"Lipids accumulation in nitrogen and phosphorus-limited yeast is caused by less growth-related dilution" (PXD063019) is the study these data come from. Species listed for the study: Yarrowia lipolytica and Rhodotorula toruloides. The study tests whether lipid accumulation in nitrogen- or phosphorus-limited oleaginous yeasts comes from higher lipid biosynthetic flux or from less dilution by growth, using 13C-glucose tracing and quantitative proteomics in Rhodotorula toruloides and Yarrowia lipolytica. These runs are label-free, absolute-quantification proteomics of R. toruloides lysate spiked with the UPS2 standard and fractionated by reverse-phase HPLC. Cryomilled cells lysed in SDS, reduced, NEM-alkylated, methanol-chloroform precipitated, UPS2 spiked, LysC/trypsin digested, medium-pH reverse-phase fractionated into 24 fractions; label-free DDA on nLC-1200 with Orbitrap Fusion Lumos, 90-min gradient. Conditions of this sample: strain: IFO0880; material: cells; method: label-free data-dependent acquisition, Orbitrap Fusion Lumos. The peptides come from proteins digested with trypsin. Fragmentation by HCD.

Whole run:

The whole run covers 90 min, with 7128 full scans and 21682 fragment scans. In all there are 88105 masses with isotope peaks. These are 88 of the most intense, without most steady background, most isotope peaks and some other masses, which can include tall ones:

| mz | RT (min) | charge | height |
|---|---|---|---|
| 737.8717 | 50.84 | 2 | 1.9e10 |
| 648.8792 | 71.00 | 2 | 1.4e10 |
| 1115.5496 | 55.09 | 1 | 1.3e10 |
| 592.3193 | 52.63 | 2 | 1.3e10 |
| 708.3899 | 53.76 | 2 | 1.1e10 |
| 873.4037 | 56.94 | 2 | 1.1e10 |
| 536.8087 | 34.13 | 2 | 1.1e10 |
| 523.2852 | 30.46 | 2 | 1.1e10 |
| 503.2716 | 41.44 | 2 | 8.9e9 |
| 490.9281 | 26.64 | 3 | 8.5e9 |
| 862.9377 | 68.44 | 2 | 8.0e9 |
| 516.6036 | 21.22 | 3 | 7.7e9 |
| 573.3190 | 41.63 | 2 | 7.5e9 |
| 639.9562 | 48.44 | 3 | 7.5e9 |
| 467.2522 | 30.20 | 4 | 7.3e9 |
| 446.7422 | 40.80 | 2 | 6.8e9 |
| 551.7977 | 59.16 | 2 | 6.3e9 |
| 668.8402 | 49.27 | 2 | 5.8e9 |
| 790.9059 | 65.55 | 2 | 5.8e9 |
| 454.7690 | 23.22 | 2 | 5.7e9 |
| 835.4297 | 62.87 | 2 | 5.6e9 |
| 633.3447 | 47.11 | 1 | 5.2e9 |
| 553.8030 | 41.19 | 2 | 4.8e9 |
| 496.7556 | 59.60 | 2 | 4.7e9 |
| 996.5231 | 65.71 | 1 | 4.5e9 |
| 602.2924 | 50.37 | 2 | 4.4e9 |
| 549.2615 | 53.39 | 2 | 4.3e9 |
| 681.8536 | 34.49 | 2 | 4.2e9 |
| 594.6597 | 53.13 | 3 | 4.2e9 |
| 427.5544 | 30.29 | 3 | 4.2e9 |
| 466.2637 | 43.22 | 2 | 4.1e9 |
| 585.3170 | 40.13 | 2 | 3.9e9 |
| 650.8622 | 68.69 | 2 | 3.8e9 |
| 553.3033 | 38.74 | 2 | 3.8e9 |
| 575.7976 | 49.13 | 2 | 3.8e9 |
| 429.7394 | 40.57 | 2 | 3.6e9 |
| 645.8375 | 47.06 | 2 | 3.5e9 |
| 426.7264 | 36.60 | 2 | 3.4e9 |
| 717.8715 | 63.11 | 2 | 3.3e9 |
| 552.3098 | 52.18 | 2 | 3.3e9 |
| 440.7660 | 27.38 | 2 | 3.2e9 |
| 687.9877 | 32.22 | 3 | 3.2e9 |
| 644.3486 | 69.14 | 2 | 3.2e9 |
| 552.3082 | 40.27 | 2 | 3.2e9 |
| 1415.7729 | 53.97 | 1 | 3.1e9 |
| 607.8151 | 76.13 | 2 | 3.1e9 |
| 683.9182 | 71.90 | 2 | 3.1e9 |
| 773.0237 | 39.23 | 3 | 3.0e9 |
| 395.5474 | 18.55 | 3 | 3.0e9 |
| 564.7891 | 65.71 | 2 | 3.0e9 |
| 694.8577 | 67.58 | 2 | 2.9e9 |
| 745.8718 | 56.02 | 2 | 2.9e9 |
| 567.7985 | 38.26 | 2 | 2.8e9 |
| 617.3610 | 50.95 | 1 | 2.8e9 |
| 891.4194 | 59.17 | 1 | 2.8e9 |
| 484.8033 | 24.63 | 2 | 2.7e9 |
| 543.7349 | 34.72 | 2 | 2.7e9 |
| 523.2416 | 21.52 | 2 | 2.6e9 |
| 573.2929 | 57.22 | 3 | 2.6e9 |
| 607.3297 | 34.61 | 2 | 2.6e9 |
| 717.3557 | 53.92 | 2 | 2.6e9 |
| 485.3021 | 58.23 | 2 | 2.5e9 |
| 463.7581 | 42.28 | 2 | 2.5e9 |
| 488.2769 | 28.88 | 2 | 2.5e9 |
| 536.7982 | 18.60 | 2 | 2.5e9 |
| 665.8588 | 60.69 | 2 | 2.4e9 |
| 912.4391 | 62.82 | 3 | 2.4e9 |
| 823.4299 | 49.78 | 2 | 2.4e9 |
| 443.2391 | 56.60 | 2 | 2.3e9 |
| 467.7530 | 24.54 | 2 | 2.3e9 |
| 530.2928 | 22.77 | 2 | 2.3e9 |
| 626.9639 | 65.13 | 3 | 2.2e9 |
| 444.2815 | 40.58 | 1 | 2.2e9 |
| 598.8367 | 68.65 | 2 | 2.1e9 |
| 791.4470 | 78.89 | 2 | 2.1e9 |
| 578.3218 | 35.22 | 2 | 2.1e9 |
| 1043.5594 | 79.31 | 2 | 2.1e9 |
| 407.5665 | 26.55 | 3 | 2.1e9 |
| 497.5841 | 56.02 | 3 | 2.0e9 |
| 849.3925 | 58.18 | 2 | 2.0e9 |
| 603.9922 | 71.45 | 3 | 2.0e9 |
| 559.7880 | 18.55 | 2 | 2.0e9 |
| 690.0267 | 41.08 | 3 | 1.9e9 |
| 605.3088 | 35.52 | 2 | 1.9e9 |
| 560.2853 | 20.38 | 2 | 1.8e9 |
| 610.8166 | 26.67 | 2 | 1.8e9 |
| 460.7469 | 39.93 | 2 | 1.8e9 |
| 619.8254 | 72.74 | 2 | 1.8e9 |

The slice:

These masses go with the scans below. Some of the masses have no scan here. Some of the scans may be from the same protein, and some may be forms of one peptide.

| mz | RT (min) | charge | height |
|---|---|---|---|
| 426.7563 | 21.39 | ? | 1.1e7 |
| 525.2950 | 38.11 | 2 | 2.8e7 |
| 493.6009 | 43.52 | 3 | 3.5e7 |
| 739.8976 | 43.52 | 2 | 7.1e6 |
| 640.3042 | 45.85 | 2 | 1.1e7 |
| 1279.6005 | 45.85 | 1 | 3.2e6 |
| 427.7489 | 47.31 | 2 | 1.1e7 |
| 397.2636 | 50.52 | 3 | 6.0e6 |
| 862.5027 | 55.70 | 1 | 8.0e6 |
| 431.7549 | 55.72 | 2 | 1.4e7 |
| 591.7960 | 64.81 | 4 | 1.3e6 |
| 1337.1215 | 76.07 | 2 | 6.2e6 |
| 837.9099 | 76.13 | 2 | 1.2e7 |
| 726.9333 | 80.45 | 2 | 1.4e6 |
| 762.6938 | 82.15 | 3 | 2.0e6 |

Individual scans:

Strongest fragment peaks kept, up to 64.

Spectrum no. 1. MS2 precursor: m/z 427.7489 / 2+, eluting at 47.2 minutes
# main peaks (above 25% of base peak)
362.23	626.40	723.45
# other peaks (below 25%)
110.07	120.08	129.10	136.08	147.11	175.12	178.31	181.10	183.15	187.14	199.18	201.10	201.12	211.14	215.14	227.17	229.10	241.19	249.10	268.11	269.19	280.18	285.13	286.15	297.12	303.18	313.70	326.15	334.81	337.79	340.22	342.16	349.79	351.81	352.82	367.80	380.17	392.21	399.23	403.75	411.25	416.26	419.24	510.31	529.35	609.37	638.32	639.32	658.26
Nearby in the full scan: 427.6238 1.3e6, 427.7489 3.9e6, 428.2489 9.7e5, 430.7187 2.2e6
Top candidate: MPPLLQR, 0.99
Source protein: RNA cytidine acetyltransferase (FGENESH: predicted gene_15.219, A0A0K3CQU4)
What each peak is:
  175.12 y(1)
  183.15 internal PL-CO
  199.18 internal LL-CO
  201.10 a(2)
  211.14 internal PL
  227.17 internal LL
  229.10 b(2)
  286.15 y(2)-NH3
  303.18 y(2)
  313.70 y(5)^2+
  326.15 b(3)
  362.23 y(6)^2+
  416.26 y(3)
  419.24 parent-NH3^2+
  529.35 y(4)
  609.37 y(5)-NH3
  626.40 y(5)
  723.45 y(6)

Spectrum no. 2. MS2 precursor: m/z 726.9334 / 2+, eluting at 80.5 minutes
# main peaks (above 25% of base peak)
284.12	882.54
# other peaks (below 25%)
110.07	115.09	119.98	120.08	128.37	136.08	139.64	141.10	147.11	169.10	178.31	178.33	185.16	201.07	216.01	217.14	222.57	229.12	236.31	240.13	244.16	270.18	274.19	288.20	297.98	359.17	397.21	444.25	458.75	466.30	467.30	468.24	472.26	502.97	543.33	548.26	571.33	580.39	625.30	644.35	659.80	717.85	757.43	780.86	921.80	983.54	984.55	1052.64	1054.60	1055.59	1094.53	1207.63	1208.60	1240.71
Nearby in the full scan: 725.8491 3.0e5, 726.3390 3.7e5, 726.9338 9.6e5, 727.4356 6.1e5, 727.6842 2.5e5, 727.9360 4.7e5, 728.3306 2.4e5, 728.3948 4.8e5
Top candidate: VLGMAVPGVVAGVVGK, 0.90
Source protein: BY PROTMAP: gi|472586270|gb|EMS23798.1| integral membrane protein [Rhodosporidium toruloides NP11] gi|647397644|emb|CDR40853.1| RHTO0S05e07954g1_1 [Rhodosporidium toruloides] (FGENESH: predicted gene_12.188, A0A0K3CN97)
What each peak is:
  147.11 y(1)
  185.16 a(2)
  270.18 b(3)
  472.26 b(5)
  543.33 a(6)
  571.33 b(6)
  882.54 y(10)
  1052.64 y(12)
  1240.71 y(14)

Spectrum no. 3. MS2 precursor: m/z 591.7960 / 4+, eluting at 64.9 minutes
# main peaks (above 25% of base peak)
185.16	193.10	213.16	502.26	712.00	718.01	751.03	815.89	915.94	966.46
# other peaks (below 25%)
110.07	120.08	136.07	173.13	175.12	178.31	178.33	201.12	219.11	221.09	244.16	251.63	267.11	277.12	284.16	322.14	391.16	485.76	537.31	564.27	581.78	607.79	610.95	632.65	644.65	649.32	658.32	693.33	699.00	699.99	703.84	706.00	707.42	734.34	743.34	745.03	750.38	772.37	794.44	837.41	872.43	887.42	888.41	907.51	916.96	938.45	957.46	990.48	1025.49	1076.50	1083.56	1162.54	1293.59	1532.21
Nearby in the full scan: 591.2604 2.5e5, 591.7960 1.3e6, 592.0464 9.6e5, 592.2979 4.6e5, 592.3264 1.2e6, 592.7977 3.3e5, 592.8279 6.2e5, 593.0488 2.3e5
Top candidate: IVGYTSISHLMHSTSTFPTER, 0.99
Source protein: Fungal specific transcription factor domain-domain containing protein (AAT19DRAFT_11658, A0A2S9ZW80)
What each peak is:
  110.07 Imm-H
  120.08 Imm-F
  136.07 Imm-Y
  173.13 internal SI-CO
  175.12 y(1)
  185.16 a(2)
  193.10 internal GY-CO
  201.12 internal SI
  213.16 b(2)
  221.09 internal GY
  251.63 y(4)^2+
  322.14 internal GYT
  502.26 y(4)
  581.78 y(10)^2+
  644.65 y(17)^3+
  699.00 y(18)^3+
  703.84 y(12)^2+
  718.01 y(19)^3+
  750.38 y(6)
  751.03 y(20)^3+
  772.37 y(13)^2+
  815.89 y(14)^2+
  837.41 y(7)
  872.43 y(15)^2+
  915.94 y(16)^2+
  938.45 y(8)
  957.46 y(17)-H2O^2+
  966.46 y(17)^2+
  1025.49 y(9)
  1076.50 y(19)^2+
  1162.54 y(10)
  1293.59 y(11)

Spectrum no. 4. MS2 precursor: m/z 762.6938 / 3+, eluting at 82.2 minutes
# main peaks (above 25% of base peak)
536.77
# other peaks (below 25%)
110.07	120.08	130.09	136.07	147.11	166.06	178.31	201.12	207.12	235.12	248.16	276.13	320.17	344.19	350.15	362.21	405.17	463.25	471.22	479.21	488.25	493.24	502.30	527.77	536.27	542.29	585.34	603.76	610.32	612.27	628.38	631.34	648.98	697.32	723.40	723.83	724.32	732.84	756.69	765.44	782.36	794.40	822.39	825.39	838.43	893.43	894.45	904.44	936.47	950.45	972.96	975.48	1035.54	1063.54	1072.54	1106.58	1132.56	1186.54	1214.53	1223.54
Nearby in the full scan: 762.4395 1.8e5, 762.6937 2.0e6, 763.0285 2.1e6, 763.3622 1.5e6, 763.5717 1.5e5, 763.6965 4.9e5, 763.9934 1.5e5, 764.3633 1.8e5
Top candidate: LC(+125.05)HPFVAGIC(+47.98)PHDLFTNTK, 0.90
Source protein: RHTO0S07e08042g1_1 (RHTO0S_07e08042g, A0A061B616)
What each peak is:
  110.07 Imm-H
  120.08 Imm-F
  130.09 y(1)-NH3
  147.11 y(1)
  207.12 internal HP-CO
  235.12 internal HP
  248.16 y(2)
  344.19 y(3)-H2O
  350.15 internal PHD
  362.21 y(3)
  463.25 y(4)
  479.21 b(3)
  488.25 y(8)^2+
  527.77 y(9)-H2O^2+
  536.77 y(9)^2+
  585.34 internal PFVAGI
  603.76 y(10)-NH3^2+
  610.32 y(5)
  612.27 y(10)^2+
  648.98 y(17)^3+
  697.32 y(12)^2+
  723.40 y(6)
  723.83 y(13)-H2O^2+
  724.32 y(13)-NH3^2+
  732.84 y(13)^2+
  756.69 parent-H2O^3+
  794.40 a(6)
  822.39 b(6)
  838.43 y(7)
  893.43 b(7)
  904.44 y(16)^2+
  950.45 b(8)
  972.96 y(17)^2+
  975.48 y(8)
  1035.54 a(9)
  1063.54 b(9)
  1072.54 y(9)
  1186.54 a(10)
  1214.53 b(10)
  1223.54 y(10)

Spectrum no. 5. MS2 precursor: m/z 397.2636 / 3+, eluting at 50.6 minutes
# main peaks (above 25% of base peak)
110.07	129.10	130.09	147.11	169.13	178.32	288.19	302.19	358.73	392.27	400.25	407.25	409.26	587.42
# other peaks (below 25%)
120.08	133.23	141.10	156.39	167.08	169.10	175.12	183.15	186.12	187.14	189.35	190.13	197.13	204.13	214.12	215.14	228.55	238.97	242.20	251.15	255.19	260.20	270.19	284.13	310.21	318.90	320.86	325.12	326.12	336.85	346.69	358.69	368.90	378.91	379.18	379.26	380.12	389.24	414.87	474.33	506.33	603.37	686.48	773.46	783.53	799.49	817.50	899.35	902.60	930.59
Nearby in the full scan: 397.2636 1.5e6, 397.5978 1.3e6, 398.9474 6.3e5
Top candidate: RLHPVLTLLK, 0.99
Source protein: ATP-dependent RNA helicase (FGENESH: predicted gene_7.208, A0A0K3CH85)
What each peak is:
  110.07 Imm-H
  129.10 y(1)-H2O
  130.09 y(1)-NH3
  147.11 y(1)
  169.13 internal PV-CO
  187.14 y(3)^2+
  197.13 internal PV
  204.13 b(3)^2+
  215.14 internal LT
  242.20 a(2)
  251.15 internal LH
  260.20 y(2)
  270.19 b(2)
  302.19 b(5)^2+
  310.21 internal PVL
  358.73 b(6)^2+
  379.26 a(3)
  389.24 b(3)-H2O
  392.27 y(7)^2+
  400.25 b(7)-H2O^2+
  407.25 b(3)
  409.26 b(7)^2+
  474.33 y(4)
  587.42 y(5)
  603.37 b(5)
  686.48 y(6)
  783.53 y(7)
  799.49 b(7)-H2O
  817.50 b(7)
  902.60 y(8)-H2O
  930.59 b(8)

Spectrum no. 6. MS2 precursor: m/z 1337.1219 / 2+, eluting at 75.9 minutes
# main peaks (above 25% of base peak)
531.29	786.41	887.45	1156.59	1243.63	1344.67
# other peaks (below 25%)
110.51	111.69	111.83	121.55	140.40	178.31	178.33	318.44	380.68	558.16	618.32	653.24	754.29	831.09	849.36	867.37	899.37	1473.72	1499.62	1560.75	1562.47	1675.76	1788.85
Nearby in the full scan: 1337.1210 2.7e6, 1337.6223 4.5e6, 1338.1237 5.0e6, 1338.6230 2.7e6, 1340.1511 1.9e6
Top candidate: TIC(+125.05)C(+125.05)TILDSETSPTATPASPSATR, 0.90
Source protein: Translation initiation factor eIF2B subunit epsilon (FGENESH: predicted gene_17.104, A0A0K3CS94)
What each peak is:
  531.29 y(5)
  618.32 y(6)
  653.24 b(4)-H2O
  754.29 b(5)-H2O
  786.41 y(8)
  867.37 b(6)-H2O
  887.45 y(9)
  1156.59 y(12)
  1243.63 y(13)
  1344.67 y(14)
  1473.72 y(15)
  1499.62 b(12)-H2O
  1560.75 y(16)
  1675.76 y(17)
  1788.85 y(18)

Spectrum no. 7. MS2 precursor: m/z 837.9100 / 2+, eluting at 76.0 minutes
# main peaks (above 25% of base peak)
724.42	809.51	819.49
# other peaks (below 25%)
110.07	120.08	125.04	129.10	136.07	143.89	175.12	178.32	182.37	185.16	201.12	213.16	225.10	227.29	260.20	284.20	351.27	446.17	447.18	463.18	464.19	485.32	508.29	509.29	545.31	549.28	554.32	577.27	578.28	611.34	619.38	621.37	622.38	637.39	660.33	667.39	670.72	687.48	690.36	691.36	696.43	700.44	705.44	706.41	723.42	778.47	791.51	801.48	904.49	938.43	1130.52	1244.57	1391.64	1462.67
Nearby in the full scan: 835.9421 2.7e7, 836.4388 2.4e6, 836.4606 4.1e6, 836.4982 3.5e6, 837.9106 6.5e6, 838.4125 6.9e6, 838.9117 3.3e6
Top candidate: IVAFNC(+125.05)LEDQELR, 0.90
Source protein: Monothiol glutaredoxin-5, mitochondrial (RHTO0S_01e17348g, A0A061ALL5)
What each peak is:
  120.08 Imm-F
  175.12 y(1)
  185.16 a(2)
  213.16 b(2)
  284.20 b(3)
  545.31 b(5)
  660.33 y(5)
  1130.52 b(9)
  1244.57 y(9)
  1391.64 y(10)
  1462.67 y(11)

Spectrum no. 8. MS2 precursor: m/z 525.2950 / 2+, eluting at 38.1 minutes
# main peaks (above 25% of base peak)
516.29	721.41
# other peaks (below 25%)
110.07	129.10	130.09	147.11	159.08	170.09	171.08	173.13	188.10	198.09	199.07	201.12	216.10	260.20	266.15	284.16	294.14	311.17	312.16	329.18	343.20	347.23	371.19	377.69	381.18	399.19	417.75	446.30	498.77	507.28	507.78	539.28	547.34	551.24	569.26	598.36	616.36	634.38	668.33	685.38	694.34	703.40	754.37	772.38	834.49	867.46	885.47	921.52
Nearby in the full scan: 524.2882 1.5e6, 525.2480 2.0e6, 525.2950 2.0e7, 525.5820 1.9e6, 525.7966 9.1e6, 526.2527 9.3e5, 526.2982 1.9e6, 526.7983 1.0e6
Top candidate: QSLSSTVSIK, 0.99
Source protein: RNA cytidine acetyltransferase (FGENESH: predicted gene_15.219, A0A0K3CQU4)
What each peak is:
  129.10 y(1)-H2O
  130.09 y(1)-NH3
  147.11 y(1)
  173.13 internal SL-CO
  188.10 a(2)
  198.09 b(2)-H2O
  199.07 b(2)-NH3
  201.12 internal SL
  216.10 b(2)
  260.20 y(2)
  311.17 b(3)-H2O
  312.16 b(3)-NH3
  329.18 b(3)
  347.23 y(3)
  399.19 b(4)-NH3
  417.75 y(8)^2+
  446.30 y(4)
  516.29 parent-H2O^2+
  547.34 y(5)
  616.36 y(6)-H2O
  634.38 y(6)
  703.40 y(7)-H2O
  721.41 y(7)
  772.38 b(8)-H2O
  834.49 y(8)
  885.47 b(9)-H2O
  921.52 y(9)

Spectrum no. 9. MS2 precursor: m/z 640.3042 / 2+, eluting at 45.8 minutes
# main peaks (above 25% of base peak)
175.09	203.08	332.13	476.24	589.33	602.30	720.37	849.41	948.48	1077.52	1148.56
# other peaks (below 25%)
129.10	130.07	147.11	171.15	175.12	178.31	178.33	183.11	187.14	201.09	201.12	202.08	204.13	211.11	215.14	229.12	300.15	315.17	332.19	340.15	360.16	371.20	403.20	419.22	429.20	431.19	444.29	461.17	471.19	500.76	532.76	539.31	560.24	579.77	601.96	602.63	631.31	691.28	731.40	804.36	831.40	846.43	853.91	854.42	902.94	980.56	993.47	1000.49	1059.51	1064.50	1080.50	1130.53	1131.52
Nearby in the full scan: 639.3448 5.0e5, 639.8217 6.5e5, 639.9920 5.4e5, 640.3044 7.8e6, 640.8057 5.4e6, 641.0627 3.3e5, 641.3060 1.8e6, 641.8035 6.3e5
Top candidate: MAEVEMLGSQGK, 0.99
Source protein: RHTO0S07e08042g1_1 (RHTO0S_07e08042g, A0A061B616)
What each peak is:
  129.10 y(1)-H2O
  147.11 y(1)
  175.09 a(2)
  201.09 internal AE
  201.12 internal EV-CO
  203.08 b(2)
  204.13 y(2)
  211.11 internal EV-H2O
  229.12 internal EV
  300.15 internal AEV
  315.17 y(3)-NH3
  332.13 b(3)
  332.19 y(3)
  360.16 internal VEM
  403.20 a(4)
  419.22 y(4)
  429.20 internal AEVE
  431.19 b(4)
  476.24 y(5)
  560.24 b(5)
  589.33 y(6)
  691.28 b(6)
  720.37 y(7)
  804.36 b(7)
  831.40 y(8)-H2O
  849.41 y(8)
  948.48 y(9)
  1059.51 y(10)-H2O
  1077.52 y(10)
  1148.56 y(11)

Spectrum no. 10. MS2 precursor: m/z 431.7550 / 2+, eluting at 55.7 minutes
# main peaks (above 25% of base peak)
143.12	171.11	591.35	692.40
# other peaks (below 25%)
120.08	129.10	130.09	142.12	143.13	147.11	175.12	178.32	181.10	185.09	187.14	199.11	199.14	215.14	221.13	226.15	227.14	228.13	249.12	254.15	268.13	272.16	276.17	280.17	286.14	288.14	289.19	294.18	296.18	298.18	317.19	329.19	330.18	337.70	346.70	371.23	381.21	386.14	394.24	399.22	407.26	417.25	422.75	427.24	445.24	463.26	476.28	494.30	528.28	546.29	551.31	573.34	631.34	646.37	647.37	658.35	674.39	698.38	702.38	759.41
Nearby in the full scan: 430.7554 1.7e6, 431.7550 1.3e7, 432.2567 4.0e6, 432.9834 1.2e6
Top candidate: GITPSLFK, 0.99
Source protein: RNA cytidine acetyltransferase (FGENESH: predicted gene_15.219, A0A0K3CQU4)
What each peak is:
  120.08 Imm-F
  129.10 y(1)-H2O
  130.09 y(1)-NH3
  143.12 a(2)
  147.11 y(1)
  171.11 b(2)
  181.10 internal TP-H2O
  185.09 internal PS
  187.14 internal IT-CO
  199.11 internal TP
  215.14 internal IT
  254.15 b(3)-H2O
  268.13 internal TPS-H2O
  272.16 b(3)
  276.17 y(2)-H2O
  280.17 internal PSL-H2O
  286.14 internal TPS
  294.18 y(2)
  296.18 y(5)^2+
  298.18 internal PSL
  337.70 y(6)-H2O^2+
  346.70 y(6)^2+
  394.24 y(7)-H2O^2+
  399.22 internal ITPS
  407.26 y(3)
  422.75 parent-H2O^2+
  445.24 internal PSLF
  476.28 y(4)-H2O
  494.30 y(4)
  551.31 b(6)-H2O
  573.34 y(5)-H2O
  591.35 y(5)
  674.39 y(6)-H2O
  692.40 y(6)
  698.38 b(7)-H2O

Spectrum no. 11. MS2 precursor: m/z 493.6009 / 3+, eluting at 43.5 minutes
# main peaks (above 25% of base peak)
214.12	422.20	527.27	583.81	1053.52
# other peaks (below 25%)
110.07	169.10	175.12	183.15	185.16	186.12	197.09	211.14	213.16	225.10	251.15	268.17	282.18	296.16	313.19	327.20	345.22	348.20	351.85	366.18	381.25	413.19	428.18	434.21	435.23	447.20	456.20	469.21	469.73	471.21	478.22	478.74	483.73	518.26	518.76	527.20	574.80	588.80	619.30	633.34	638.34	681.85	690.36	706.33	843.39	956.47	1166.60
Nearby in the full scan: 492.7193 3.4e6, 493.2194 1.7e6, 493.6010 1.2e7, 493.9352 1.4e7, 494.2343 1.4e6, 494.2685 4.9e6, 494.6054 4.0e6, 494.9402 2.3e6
Top candidate: VNVIPLHSGMQQR, 0.99
Source protein: ATP-dependent RNA helicase (FGENESH: predicted gene_7.208, A0A0K3CH85)
What each peak is:
  110.07 Imm-H
  175.12 y(1)
  183.15 internal IP-CO
  185.16 internal VI-CO
  186.12 a(2)
  197.09 b(2)-NH3
  211.14 internal IP
  213.16 internal VI
  214.12 b(2)
  225.10 internal HS
  251.15 internal LH
  296.16 b(3)-NH3
  313.19 b(3)
  327.20 internal NVI
  348.20 internal PLH
  413.19 y(7)-H2O^2+
  422.20 y(7)^2+
  435.23 internal PLHS
  469.73 y(8)-H2O^2+
  478.74 y(8)^2+
  518.26 y(9)-H2O^2+
  518.76 y(9)-NH3^2+
  527.27 y(9)^2+
  574.80 y(10)-H2O^2+
  583.81 y(10)^2+
  619.30 y(5)
  633.34 y(11)^2+
  681.85 y(12)-NH3^2+
  690.36 y(12)^2+
  706.33 y(6)
  843.39 y(7)
  956.47 y(8)
  1053.52 y(9)
  1166.60 y(10)

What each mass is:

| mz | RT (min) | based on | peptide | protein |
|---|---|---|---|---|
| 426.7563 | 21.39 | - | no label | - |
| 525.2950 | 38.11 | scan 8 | QSLSSTVSIK | RNA cytidine acetyltransferase (A0A0K3CQU4) |
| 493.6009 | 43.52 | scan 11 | VNVIPLHSGMQQR | ATP-dependent RNA helicase (A0A0K3CH85) |
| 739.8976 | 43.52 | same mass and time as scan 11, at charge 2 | VNVIPLHSGMQQR | ATP-dependent RNA helicase (A0A0K3CH85) |
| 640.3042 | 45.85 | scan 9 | MAEVEMLGSQGK | RHTO0S07e08042g1_1 (A0A061B616) |
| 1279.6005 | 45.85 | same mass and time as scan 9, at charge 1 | MAEVEMLGSQGK | RHTO0S07e08042g1_1 (A0A061B616) |
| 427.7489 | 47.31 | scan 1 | MPPLLQR | RNA cytidine acetyltransferase (A0A0K3CQU4) |
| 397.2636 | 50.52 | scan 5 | RLHPVLTLLK | ATP-dependent RNA helicase (A0A0K3CH85) |
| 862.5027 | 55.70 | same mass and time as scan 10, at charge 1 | GITPSLFK | RNA cytidine acetyltransferase (A0A0K3CQU4) |
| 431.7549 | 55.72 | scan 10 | GITPSLFK | RNA cytidine acetyltransferase (A0A0K3CQU4) |
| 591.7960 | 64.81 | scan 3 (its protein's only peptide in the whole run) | IVGYTSISHLMHSTSTFPTER | Fungal specific transcription factor domain-domain containing protein (A0A2S9ZW80) (rests on one peptide) |
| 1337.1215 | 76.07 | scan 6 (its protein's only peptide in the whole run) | TIC(+125.05)C(+125.05)TILDSETSPTATPASPSATR | Translation initiation factor eIF2B subunit epsilon (A0A0K3CS94) (rests on one peptide) |
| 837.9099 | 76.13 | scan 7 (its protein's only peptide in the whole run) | IVAFNC(+125.05)LEDQELR | Monothiol glutaredoxin-5, mitochondrial (A0A061ALL5) (rests on one peptide) |
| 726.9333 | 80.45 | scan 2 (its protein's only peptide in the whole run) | VLGMAVPGVVAGVVGK | BY PROTMAP: gi|472586270|gb|EMS23798.1| integral membrane protein [Rhodosporidium toruloides NP11] gi|647397644|emb|CDR40853.1| RHTO0S05e07954g1_1 [Rhodosporidium toruloides] (A0A0K3CN97) (rests on one peptide) |
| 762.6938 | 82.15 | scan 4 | LC(+125.05)HPFVAGIC(+47.98)PHDLFTNTK | RHTO0S07e08042g1_1 (A0A061B616) |

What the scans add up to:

- Scans 1, 8 and 10: 3 peptides of RNA cytidine acetyltransferase (FGENESH: predicted gene_15.219, A0A0K3CQU4). These scans cover residues 737-743, 760-767 and 1059-1068 of its 1103 residues.
- Scans 4 and 9: 2 peptides of RHTO0S07e08042g1_1 (RHTO0S_07e08042g, A0A061B616). These scans cover residues 35-53 and 147-158 of its 440 residues.
- Scans 5 and 11: 2 peptides of ATP-dependent RNA helicase (FGENESH: predicted gene_7.208, A0A0K3CH85). These scans cover residues 601-623 of its 871 residues.